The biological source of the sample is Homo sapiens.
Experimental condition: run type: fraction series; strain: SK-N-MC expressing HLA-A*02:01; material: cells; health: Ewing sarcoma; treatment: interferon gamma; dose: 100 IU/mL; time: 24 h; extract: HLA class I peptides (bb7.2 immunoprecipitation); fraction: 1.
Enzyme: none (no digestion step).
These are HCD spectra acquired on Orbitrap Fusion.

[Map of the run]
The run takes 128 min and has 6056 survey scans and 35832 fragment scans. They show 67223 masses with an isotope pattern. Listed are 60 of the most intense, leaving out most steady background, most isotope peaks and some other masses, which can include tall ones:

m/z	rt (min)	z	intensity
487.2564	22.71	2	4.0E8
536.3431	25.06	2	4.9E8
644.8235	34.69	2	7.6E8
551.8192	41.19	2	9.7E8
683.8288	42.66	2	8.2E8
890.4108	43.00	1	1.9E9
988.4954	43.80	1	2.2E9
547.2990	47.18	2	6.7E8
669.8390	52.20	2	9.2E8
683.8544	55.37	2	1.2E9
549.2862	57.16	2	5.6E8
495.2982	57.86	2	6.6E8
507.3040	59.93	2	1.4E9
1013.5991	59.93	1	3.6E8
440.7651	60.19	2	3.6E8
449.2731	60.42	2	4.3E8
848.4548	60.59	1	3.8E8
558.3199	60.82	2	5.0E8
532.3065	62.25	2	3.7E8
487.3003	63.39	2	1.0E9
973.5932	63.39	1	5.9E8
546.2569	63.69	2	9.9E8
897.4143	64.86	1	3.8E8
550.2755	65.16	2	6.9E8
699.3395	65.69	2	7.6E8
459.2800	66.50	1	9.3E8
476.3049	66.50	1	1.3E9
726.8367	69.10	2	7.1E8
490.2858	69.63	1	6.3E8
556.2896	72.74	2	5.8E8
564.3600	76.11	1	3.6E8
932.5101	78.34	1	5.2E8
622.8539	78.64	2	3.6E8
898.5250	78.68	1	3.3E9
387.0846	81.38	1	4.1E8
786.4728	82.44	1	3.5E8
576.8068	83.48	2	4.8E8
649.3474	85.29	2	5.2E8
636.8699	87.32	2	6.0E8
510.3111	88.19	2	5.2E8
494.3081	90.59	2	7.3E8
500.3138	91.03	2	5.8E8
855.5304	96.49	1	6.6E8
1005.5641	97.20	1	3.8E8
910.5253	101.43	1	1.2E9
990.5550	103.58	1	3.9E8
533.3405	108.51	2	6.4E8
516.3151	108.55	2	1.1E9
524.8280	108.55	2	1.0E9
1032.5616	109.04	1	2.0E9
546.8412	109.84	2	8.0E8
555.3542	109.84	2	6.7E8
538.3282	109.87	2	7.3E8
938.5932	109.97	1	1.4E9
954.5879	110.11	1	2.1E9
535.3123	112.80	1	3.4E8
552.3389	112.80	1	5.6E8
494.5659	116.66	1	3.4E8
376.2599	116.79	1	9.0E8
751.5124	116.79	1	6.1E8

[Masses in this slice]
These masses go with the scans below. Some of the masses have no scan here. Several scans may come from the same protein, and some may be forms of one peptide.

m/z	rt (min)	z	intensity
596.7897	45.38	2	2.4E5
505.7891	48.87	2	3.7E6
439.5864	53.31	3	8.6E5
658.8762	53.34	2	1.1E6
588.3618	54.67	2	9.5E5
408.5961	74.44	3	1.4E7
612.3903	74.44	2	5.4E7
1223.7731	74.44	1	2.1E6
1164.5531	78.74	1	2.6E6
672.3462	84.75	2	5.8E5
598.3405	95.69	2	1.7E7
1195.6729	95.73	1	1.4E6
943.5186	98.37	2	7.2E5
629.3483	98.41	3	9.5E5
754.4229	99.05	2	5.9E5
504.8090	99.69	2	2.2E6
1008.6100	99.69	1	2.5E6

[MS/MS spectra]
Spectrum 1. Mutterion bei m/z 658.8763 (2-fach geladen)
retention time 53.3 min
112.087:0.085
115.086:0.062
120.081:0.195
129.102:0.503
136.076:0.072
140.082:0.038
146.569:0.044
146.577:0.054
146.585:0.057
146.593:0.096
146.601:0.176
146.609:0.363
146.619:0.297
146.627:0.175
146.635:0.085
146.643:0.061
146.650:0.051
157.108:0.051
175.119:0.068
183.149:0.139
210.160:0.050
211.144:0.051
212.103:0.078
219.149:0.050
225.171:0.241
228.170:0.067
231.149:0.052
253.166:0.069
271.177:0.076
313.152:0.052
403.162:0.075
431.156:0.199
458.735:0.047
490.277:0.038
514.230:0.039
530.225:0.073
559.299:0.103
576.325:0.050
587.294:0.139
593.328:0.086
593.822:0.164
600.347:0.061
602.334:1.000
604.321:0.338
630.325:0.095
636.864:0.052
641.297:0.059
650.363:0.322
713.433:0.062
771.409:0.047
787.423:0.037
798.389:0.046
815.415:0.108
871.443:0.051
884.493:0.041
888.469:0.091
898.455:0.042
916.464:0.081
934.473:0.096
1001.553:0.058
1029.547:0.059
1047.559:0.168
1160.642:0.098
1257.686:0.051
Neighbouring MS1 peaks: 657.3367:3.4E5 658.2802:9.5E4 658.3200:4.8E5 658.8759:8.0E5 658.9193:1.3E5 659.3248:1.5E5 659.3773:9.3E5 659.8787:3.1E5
Proposed peptide: RLYGNPNTLRL - almost certain, 99%
Source protein: Tubulin-specific chaperone C (TBCC, Q15814)
Peak labels: {"604.321": "b5", "650.363": "p-NH3++", "1047.559": "y9", "587.294": "b5-NH3", "815.415": "b7", "1160.642": "y10", "888.469": "a8", "593.328": "b10++", "112.087": "immonium R-NH3", "916.464": "b8", "271.177": "y2-NH3", "136.076": "immonium Y", "253.166": "b2-NH3", "713.433": "y6", "1029.547": "b9", "1001.553": "a9", "313.152": "internal PNT", "576.325": "a5", "458.735": "b8++", "798.389": "b7-NH3", "898.455": "b8-H2O", "884.493": "y8", "490.277": "b4", "787.423": "a7"}

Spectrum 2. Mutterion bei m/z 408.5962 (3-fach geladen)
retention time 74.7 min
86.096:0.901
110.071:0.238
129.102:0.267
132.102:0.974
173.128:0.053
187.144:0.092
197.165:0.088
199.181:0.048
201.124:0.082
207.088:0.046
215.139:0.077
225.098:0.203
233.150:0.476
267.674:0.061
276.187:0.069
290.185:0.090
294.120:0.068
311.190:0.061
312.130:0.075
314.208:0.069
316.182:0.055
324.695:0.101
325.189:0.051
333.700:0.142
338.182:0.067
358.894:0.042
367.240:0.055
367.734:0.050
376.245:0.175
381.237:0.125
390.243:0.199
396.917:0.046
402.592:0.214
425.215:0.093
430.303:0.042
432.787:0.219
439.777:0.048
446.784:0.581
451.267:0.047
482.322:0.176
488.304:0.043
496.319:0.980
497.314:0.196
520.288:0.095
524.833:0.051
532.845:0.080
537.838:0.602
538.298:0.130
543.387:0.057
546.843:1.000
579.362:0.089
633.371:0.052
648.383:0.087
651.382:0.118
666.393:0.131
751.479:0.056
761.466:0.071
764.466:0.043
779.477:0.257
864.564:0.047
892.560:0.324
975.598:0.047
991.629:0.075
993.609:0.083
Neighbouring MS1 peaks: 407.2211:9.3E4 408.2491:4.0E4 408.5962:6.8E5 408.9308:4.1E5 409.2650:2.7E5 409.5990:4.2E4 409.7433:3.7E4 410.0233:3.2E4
Proposed peptide: KLLSHSLLVTL - almost certain, 99%
Source protein: Hemoglobin subunit alpha (HBA, P01966, Bos taurus) (or a close relative), a common contaminant
Peak labels: {"546.843": "b10++", "496.319": "b9++", "132.102": "y1", "86.096": "immonium L/I", "537.838": "b10-H2O++", "446.784": "b8++", "233.150": "y2", "892.560": "b8", "779.477": "b7", "110.071": "immonium H", "402.592": "p-H2O+++", "225.098": "internal SH", "390.243": "b7++", "333.700": "b6++", "666.393": "b6", "381.237": "b7-H2O++", "324.695": "b6-H2O++", "425.215": "internal LSHS", "290.185": "b5++", "579.362": "b5", "648.383": "b6-H2O", "201.124": "internal LS", "215.139": "y2-H2O", "991.629": "b9", "312.130": "internal SHS", "761.466": "b7-H2O", "314.208": "y3-H2O", "294.120": "internal SHS-H2O", "338.182": "internal LSH", "751.479": "a7", "173.128": "internal LS-CO", "325.189": "b6-NH3++", "864.564": "a8", "451.267": "internal LLSH", "207.088": "internal SH-H2O", "764.466": "y7-H2O"}

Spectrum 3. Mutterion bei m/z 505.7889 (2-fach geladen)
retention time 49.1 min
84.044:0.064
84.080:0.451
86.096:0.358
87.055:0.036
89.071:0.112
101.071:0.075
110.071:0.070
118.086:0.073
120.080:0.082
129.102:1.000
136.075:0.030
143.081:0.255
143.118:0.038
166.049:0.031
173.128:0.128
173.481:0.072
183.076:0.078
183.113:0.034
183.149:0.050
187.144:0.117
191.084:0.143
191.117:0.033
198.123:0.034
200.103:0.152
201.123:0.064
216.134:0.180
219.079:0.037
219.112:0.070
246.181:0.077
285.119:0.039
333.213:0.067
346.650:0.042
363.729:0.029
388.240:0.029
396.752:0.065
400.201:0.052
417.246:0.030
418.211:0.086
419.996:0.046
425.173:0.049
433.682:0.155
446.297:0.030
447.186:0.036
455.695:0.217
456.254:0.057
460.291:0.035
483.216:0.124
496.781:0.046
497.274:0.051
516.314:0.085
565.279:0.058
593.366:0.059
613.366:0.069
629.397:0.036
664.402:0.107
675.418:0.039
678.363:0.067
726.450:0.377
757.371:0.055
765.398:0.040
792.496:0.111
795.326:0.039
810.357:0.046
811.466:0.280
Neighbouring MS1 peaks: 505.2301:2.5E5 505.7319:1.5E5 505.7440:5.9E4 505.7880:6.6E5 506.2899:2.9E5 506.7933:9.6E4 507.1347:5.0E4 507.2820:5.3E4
Proposed peptide: SMKAFISKV - almost certain, 99%
Source protein: Protein ecdysoneless homolog (ECD, O95905)
Peak labels: {"84.080": "immonium K-NH3", "86.096": "immonium L/I", "191.084": "a2", "792.496": "y7", "664.402": "y6", "418.211": "b4", "120.080": "immonium F", "246.181": "y2", "118.086": "y1", "678.363": "b6", "333.213": "y3", "396.752": "y7++", "593.366": "y5", "565.279": "b5", "400.201": "b4-H2O", "497.274": "p-NH3++", "496.781": "p-H2O++", "765.398": "b7", "219.079": "b2", "460.291": "internal KAFI", "446.297": "y4", "388.240": "y7-NH3++"}

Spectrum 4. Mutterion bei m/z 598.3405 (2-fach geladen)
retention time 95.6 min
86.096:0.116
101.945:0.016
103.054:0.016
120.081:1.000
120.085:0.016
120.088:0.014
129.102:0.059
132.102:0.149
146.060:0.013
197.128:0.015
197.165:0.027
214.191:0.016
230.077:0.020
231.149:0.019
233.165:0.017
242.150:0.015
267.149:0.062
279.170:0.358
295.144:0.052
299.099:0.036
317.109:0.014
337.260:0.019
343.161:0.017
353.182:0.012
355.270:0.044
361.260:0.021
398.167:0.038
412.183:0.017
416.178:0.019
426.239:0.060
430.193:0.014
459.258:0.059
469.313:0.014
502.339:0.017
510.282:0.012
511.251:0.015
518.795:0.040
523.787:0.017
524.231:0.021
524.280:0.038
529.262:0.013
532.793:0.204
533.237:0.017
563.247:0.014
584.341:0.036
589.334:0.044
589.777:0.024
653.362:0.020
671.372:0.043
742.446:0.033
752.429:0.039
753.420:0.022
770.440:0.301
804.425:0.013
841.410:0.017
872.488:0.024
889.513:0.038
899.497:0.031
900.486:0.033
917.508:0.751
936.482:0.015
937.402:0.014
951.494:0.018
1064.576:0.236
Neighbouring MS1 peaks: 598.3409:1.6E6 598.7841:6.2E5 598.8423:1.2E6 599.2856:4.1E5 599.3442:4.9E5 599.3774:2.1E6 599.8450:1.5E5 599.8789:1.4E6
Proposed peptide: KLINDSVFFL - almost certain, 99%
Source protein: Tubulin-specific chaperone C (TBCC, Q15814)
Peak labels: {"120.081": "immonium F", "917.508": "b8", "279.170": "y2", "770.440": "b7", "1064.576": "b9", "532.793": "b9++", "132.102": "y1", "86.096": "immonium L/I", "267.149": "internal FF-CO", "426.239": "y3", "459.258": "b8++", "295.144": "internal FF", "589.334": "p-H2O++", "355.270": "b3", "671.372": "b6", "752.429": "b7-H2O", "889.513": "a8", "524.280": "b9-NH3++", "584.341": "b5", "299.099": "internal NDS-H2O", "742.446": "a7", "900.486": "b8-NH3", "899.497": "b8-H2O", "753.420": "b7-NH3", "653.362": "b6-H2O", "230.077": "internal ND", "416.178": "internal NDSV", "337.260": "b3-H2O", "523.787": "b9-H2O++", "343.161": "internal IND", "841.410": "y7", "214.191": "a2", "936.482": "y8-H2O", "317.109": "internal NDS", "469.313": "b4", "430.193": "internal INDS"}

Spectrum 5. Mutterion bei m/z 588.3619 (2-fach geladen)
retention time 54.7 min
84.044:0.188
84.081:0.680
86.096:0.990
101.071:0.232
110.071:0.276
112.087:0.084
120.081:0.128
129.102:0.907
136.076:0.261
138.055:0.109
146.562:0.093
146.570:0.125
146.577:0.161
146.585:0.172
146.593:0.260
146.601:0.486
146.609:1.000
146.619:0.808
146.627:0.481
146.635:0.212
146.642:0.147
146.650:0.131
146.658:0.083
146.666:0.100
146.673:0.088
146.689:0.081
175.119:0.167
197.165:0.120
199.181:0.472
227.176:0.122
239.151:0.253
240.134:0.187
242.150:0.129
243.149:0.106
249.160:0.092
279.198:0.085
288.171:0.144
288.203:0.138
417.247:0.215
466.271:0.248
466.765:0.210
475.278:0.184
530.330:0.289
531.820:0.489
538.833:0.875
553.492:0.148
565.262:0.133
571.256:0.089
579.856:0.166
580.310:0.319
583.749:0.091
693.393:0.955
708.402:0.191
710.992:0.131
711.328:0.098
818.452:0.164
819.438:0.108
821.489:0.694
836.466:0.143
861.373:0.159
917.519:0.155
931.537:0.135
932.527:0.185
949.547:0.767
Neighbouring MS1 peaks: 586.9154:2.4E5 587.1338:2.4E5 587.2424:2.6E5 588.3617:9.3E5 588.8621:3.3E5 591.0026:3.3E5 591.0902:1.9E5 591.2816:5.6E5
Proposed peptide: ILQKYIERI - almost certain, 99%
Source protein: Protein ecdysoneless homolog (ECD, O95905)
Peak labels: {"86.096": "immonium L/I", "693.393": "y5", "949.547": "y7", "821.489": "y6", "84.081": "immonium K-NH3", "531.820": "y8++", "199.181": "a2", "530.330": "y4", "136.076": "immonium Y", "466.271": "y7-H2O++", "101.071": "immonium Q", "417.247": "y3", "466.765": "y7-NH3++", "84.044": "immonium E-H2O", "932.527": "y7-NH3", "475.278": "y7++", "288.203": "y2", "931.537": "y7-H2O", "227.176": "b2", "112.087": "immonium R-NH3"}

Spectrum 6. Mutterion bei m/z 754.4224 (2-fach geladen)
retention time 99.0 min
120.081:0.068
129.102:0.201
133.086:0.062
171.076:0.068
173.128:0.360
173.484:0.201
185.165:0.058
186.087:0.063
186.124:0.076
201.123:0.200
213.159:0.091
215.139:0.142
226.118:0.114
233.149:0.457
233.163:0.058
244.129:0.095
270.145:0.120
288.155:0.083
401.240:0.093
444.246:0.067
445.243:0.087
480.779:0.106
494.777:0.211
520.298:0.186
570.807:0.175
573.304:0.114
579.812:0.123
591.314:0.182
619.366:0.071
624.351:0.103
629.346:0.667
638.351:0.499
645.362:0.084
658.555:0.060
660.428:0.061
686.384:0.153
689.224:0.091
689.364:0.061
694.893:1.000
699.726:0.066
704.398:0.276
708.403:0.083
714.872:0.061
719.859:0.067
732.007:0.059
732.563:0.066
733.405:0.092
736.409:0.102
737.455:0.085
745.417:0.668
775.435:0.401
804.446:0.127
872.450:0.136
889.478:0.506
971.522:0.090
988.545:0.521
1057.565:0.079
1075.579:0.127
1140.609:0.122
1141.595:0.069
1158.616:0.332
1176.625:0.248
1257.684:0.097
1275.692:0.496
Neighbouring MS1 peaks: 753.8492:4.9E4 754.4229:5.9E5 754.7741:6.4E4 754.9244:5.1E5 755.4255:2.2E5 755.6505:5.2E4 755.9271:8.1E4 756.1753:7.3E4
Proposed peptide: SLDKFLANVSTVLT - almost certain, 99%
Source protein: Hemoglobin subunit alpha (HBA, P01966, Bos taurus) (or a close relative), a common contaminant
Peak labels: {"694.893": "b13++", "745.417": "p-H2O++", "629.346": "b12-H2O++", "988.545": "b9", "889.478": "b8", "638.351": "b12++", "1275.692": "b12", "233.149": "y2", "775.435": "b7", "173.128": "a2", "1158.616": "b11-H2O", "704.398": "b6", "1176.625": "b11", "494.777": "b9++", "201.123": "b2", "520.298": "y5", "591.314": "b5", "686.384": "b6-H2O", "215.139": "y2-H2O", "872.450": "b8-NH3", "1075.579": "b10", "804.446": "y8", "579.812": "b11-H2O++", "573.304": "b5-H2O", "1257.684": "b12-H2O", "244.129": "internal DK", "401.240": "internal STVL", "733.405": "y7", "213.159": "internal VL", "971.522": "b9-NH3", "445.243": "b8++", "645.362": "y12-H2O++", "288.155": "a3", "1057.565": "b10-H2O", "619.366": "y6", "120.081": "immonium F", "444.246": "b4", "186.087": "internal AN", "185.165": "internal VL-CO"}

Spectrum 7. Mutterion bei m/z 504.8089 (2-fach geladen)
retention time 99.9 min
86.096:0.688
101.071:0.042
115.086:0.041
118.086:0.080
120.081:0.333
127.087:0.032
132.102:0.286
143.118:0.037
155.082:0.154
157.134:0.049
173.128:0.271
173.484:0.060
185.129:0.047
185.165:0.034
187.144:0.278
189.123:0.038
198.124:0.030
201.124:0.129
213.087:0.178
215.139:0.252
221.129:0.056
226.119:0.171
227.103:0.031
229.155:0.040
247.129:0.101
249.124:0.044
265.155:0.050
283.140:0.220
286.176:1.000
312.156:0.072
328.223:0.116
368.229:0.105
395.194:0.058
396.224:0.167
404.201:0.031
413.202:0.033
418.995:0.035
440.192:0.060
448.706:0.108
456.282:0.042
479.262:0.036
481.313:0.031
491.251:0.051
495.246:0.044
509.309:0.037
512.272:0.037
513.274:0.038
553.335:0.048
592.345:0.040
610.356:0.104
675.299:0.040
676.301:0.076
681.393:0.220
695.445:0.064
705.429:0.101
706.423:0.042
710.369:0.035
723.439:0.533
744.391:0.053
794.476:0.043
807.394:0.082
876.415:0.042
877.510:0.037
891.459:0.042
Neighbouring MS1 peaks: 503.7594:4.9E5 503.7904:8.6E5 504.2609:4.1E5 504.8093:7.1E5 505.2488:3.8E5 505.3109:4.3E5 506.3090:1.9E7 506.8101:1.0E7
Proposed peptide: TLLPQGLPGL - almost certain, 99%
Source protein: Antigen peptide transporter 2 (TAP2, Q03519)
Peak labels: {"286.176": "y3", "86.096": "immonium L/I", "723.439": "b7", "132.102": "y1", "187.144": "a2", "215.139": "b2", "681.393": "y7", "283.140": "internal PQG", "226.119": "internal PQ", "396.224": "internal LPQG", "155.082": "internal PG", "328.223": "b3", "610.356": "b6", "705.429": "b7-H2O", "695.445": "a7", "553.335": "b5", "794.476": "y8", "101.071": "immonium Q", "456.282": "y5", "592.345": "b6-H2O", "189.123": "y2", "877.510": "b9", "127.087": "internal PG-CO", "198.124": "internal PQ-CO"}

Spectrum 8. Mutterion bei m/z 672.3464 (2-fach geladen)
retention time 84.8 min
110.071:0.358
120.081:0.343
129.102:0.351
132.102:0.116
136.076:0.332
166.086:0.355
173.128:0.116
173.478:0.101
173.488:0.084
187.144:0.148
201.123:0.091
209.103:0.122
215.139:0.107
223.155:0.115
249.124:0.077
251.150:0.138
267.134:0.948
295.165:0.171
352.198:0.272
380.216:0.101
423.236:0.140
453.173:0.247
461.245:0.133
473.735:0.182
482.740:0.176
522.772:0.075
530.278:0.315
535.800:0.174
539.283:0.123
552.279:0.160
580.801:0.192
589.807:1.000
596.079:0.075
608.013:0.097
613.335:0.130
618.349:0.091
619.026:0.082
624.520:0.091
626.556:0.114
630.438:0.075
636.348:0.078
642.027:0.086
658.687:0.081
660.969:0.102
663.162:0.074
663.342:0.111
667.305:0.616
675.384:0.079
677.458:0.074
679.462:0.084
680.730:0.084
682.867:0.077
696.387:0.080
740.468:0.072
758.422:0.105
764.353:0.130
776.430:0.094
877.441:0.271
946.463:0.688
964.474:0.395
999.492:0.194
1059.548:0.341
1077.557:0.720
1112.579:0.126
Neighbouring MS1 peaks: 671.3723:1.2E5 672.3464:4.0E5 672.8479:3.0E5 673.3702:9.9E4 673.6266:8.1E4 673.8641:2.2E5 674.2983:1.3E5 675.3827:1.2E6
Proposed peptide: TLHAEDPLSITF - almost certain, 99%
Source protein: Receptor-type tyrosine-protein phosphatase kappa (PTPRK, Q15262)
Peak labels: {"589.807": "b11++", "267.134": "y2", "1077.557": "b10", "946.463": "b9-H2O", "667.305": "b6", "964.474": "b9", "110.071": "immonium H", "166.086": "y1", "120.081": "immonium F", "1059.548": "b10-H2O", "530.278": "b10-H2O++", "352.198": "b3", "877.441": "b8", "453.173": "internal HAED", "580.801": "b11-H2O++", "473.735": "b9-H2O++", "482.740": "b9++", "552.279": "b5", "187.144": "a2", "423.236": "b4", "251.150": "internal LH", "764.353": "b7", "539.283": "b10++", "209.103": "internal HA", "173.128": "internal LS-CO", "223.155": "internal LH-CO", "663.342": "p-H2O++", "215.139": "b2", "380.216": "y3", "201.123": "internal LS", "249.124": "y2-H2O"}

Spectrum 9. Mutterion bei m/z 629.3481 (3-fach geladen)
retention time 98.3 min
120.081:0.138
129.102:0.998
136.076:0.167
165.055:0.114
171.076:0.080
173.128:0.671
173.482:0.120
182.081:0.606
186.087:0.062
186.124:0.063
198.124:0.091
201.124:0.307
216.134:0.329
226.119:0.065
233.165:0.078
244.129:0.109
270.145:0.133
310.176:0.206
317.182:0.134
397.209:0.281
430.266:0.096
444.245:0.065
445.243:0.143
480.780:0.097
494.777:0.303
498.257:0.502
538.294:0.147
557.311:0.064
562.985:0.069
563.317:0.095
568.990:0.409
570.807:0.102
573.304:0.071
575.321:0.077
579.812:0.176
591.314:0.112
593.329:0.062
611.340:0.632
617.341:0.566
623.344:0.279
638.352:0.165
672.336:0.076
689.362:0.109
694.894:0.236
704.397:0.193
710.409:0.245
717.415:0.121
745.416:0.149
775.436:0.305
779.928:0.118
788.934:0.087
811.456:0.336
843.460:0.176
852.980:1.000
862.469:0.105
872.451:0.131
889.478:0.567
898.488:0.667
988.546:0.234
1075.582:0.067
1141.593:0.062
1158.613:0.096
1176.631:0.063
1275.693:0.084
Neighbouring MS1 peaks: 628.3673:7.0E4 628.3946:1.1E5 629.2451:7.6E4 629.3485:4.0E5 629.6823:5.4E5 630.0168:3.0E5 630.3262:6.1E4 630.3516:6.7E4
Against scan 6, the neutral mass is about 378.19 Da heavier. Shared peaks include scan 6's b8++, b9, b9++, b10, b11, b12, b12++ and b13++. Shifted by that mass: scan 6's y2 to 611.340 (y5 here), y5 to 898.488 (y8 here).
Proposed peptide: SLDKFLANVSTVLTSKY - almost certain, 99%
Source protein: Hemoglobin subunit alpha (HBA, P01966, Bos taurus) (or a close relative), a common contaminant
Peak labels: {"852.980": "b16++", "173.128": "a2", "898.488": "y8", "611.340": "y5", "182.081": "y1", "889.478": "b8", "498.257": "y4", "811.456": "y7", "216.134": "internal SK", "201.124": "b2", "775.436": "b7", "494.777": "b9++", "397.209": "y3", "623.344": "p-H2O+++", "710.409": "y6", "694.894": "b13++", "988.546": "b9", "310.176": "y2", "704.397": "b6", "843.460": "y15++", "579.812": "b11-H2O++", "136.076": "immonium Y", "638.352": "b12++", "745.416": "b14++", "538.294": "b10++", "445.243": "b8++", "120.081": "immonium F", "317.182": "internal TSK", "872.451": "b8-NH3", "779.928": "b15-H2O++", "591.314": "b5", "244.129": "internal DK", "430.266": "internal LTSK", "1158.613": "b11-H2O", "563.317": "a5", "198.124": "internal SK-H2O", "788.934": "b15++", "1275.693": "b12", "573.304": "b5-H2O", "1075.582": "b10", "444.245": "b4", "1176.631": "b11", "186.087": "internal AN", "593.329": "y5-H2O"}

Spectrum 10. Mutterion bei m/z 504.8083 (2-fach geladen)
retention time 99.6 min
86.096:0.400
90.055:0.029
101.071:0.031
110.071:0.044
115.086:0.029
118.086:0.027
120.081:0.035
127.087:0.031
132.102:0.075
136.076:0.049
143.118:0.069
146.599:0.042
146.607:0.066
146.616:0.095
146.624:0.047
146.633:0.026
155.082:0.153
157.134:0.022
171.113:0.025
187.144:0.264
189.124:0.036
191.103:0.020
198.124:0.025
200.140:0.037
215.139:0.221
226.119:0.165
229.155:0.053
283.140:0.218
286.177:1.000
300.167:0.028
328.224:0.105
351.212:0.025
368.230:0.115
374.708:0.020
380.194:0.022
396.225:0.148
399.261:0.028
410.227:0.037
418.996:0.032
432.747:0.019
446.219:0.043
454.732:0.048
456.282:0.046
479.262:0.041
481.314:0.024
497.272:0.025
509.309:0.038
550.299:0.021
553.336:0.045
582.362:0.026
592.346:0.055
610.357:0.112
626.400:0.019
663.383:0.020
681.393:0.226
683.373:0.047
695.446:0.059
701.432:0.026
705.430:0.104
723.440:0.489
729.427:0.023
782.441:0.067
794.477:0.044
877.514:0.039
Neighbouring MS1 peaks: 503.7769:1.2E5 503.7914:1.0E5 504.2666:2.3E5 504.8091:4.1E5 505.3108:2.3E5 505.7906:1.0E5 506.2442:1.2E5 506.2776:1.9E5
Same precursor as scan 7 and at about the same time. Shared peaks include that scan's b7, b9, y1, y2, y3, y5, y7 and y8.
Proposed peptide: TLLPQGLPGL - almost certain, 99%
Source protein: Antigen peptide transporter 2 (TAP2, Q03519)
Peak labels: {"286.177": "y3", "723.440": "b7", "86.096": "immonium L/I", "187.144": "a2", "681.393": "y7", "215.139": "b2", "283.140": "internal PQG", "226.119": "internal PQ", "155.082": "internal PG", "396.225": "internal LPQG", "610.357": "b6", "328.224": "b3", "705.430": "b7-H2O", "132.102": "y1", "695.446": "a7", "592.346": "b6-H2O", "456.282": "y5", "553.336": "b5", "794.477": "y8", "877.514": "b9", "189.124": "y2", "101.071": "immonium Q", "127.087": "internal PG-CO", "399.261": "y4", "582.362": "a6", "198.124": "internal PQ-CO", "171.113": "y2-H2O", "550.299": "internal PQGLPG"}

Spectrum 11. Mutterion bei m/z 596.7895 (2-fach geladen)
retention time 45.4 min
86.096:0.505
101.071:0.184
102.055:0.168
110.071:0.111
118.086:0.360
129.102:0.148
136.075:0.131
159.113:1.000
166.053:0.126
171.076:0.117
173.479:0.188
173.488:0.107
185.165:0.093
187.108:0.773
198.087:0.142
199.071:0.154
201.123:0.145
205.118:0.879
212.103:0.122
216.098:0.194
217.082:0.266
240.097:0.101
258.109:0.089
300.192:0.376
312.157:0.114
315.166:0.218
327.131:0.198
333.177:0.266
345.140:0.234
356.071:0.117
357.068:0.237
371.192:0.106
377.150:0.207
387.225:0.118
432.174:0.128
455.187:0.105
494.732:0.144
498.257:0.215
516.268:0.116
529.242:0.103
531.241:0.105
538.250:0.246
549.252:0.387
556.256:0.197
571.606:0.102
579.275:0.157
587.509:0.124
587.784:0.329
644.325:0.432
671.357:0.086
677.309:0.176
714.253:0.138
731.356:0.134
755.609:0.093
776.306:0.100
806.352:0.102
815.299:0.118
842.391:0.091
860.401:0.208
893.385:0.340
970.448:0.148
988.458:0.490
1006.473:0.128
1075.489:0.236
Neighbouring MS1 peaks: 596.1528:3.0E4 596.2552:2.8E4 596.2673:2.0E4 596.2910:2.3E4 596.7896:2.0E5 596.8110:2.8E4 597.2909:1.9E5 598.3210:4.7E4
Proposed peptide: SVISEQSEQSV - almost certain, 99%
Source protein: Protein SON (SON, P18583)
Peak labels: {"159.113": "a2", "205.118": "y2", "187.108": "b2", "86.096": "immonium L/I", "988.458": "b9", "644.325": "b6", "549.252": "y5", "300.192": "b3", "118.086": "y1", "893.385": "y8", "587.784": "p-H2O++", "333.177": "y3", "217.082": "internal SE", "1075.489": "b10", "345.140": "internal SEQ", "315.166": "y3-H2O", "498.257": "b5-H2O", "860.401": "b8", "327.131": "internal SEQ-H2O", "216.098": "internal QS", "101.071": "immonium Q", "677.309": "y6", "102.055": "immonium E", "199.071": "internal SE-H2O", "970.448": "b9-H2O", "201.123": "internal IS", "198.087": "internal QS-H2O", "731.356": "b7", "432.174": "internal SEQS", "1006.473": "y9", "387.225": "b4", "516.268": "b5", "531.241": "y5-H2O", "806.352": "y7", "240.097": "internal EQ-H2O", "842.391": "b8-H2O", "258.109": "internal EQ"}

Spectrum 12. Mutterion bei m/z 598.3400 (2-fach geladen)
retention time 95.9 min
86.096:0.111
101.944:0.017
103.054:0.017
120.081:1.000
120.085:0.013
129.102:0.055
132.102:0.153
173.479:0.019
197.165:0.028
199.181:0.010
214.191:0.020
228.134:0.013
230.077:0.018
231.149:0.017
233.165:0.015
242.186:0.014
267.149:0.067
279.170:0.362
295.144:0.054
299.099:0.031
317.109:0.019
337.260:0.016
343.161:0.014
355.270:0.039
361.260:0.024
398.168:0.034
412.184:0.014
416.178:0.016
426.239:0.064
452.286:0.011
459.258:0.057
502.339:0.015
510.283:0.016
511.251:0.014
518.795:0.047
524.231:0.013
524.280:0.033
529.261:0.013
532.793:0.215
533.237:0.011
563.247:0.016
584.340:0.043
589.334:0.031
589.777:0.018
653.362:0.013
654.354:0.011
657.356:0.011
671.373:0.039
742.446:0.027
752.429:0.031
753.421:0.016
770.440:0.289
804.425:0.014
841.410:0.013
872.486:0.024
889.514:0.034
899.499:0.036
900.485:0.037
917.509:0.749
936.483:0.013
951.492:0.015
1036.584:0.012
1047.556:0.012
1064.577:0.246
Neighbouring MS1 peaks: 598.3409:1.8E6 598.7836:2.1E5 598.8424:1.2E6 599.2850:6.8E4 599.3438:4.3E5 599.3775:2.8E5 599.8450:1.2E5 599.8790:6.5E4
Same precursor as scan 4 and at about the same time. Shared peaks include scan 4's b8, b8++, b9, b9++, y1, y2, y3 and y7.
Proposed peptide: KLINDSVFFL - almost certain, 99%
Source protein: Tubulin-specific chaperone C (TBCC, Q15814)
Peak labels: {"120.081": "immonium F", "917.509": "b8", "279.170": "y2", "770.440": "b7", "1064.577": "b9", "532.793": "b9++", "132.102": "y1", "86.096": "immonium L/I", "267.149": "internal FF-CO", "426.239": "y3", "459.258": "b8++", "295.144": "internal FF", "584.340": "b5", "355.270": "b3", "671.373": "b6", "900.485": "b8-NH3", "899.499": "b8-H2O", "889.514": "a8", "524.280": "b9-NH3++", "299.099": "internal NDS-H2O", "752.429": "b7-H2O", "589.334": "p-H2O++", "742.446": "a7", "214.191": "a2", "317.109": "internal NDS", "230.077": "internal ND", "753.421": "b7-NH3", "337.260": "b3-H2O", "416.178": "internal NDSV", "242.186": "b2", "343.161": "internal IND", "841.410": "y7", "936.483": "y8-H2O", "228.134": "internal IN", "653.362": "b6-H2O", "1036.584": "a9", "1047.556": "b9-NH3", "452.286": "b4-NH3"}

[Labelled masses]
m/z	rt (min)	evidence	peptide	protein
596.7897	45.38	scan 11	SVISEQSEQSV	SON
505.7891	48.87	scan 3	SMKAFISKV	ECD
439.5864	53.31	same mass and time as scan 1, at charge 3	RLYGNPNTLRL	TBCC
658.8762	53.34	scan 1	RLYGNPNTLRL	TBCC
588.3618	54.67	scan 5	ILQKYIERI	ECD
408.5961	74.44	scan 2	KLLSHSLLVTL	HBA of Bos taurus (or a close relative), a contaminant
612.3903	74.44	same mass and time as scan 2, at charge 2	KLLSHSLLVTL	HBA of Bos taurus (or a close relative), a contaminant
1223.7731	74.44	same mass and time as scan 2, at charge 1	KLLSHSLLVTL	HBA of Bos taurus (or a close relative), a contaminant
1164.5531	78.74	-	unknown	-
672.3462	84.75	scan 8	TLHAEDPLSITF	PTPRK
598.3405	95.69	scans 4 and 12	KLINDSVFFL	TBCC
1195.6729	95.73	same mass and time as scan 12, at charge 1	KLINDSVFFL	TBCC
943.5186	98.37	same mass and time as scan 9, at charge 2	SLDKFLANVSTVLTSKY	HBA of Bos taurus (or a close relative), a contaminant
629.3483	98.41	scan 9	SLDKFLANVSTVLTSKY	HBA of Bos taurus (or a close relative), a contaminant
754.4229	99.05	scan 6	SLDKFLANVSTVLT	HBA of Bos taurus (or a close relative), a contaminant
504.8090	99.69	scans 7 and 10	TLLPQGLPGL	TAP2
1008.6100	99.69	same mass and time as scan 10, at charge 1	TLLPQGLPGL	TAP2

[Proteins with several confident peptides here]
- Scans 1, 4 and 12: 2 peptides of Tubulin-specific chaperone C (TBCC, Q15814). These scans cover residues 96-105 and 217-227 of its 346 residues.
- Scans 2, 6 and 9: 3 peptides of Hemoglobin subunit alpha (HBA, P01966, Bos taurus), a common contaminant. These scans cover residues 100-110 and 125-141 of its 142 residues.
- Scans 3 and 5: 2 peptides of Protein ecdysoneless homolog (ECD, O95905). These scans cover residues 34-42 and 456-464 of its 644 residues.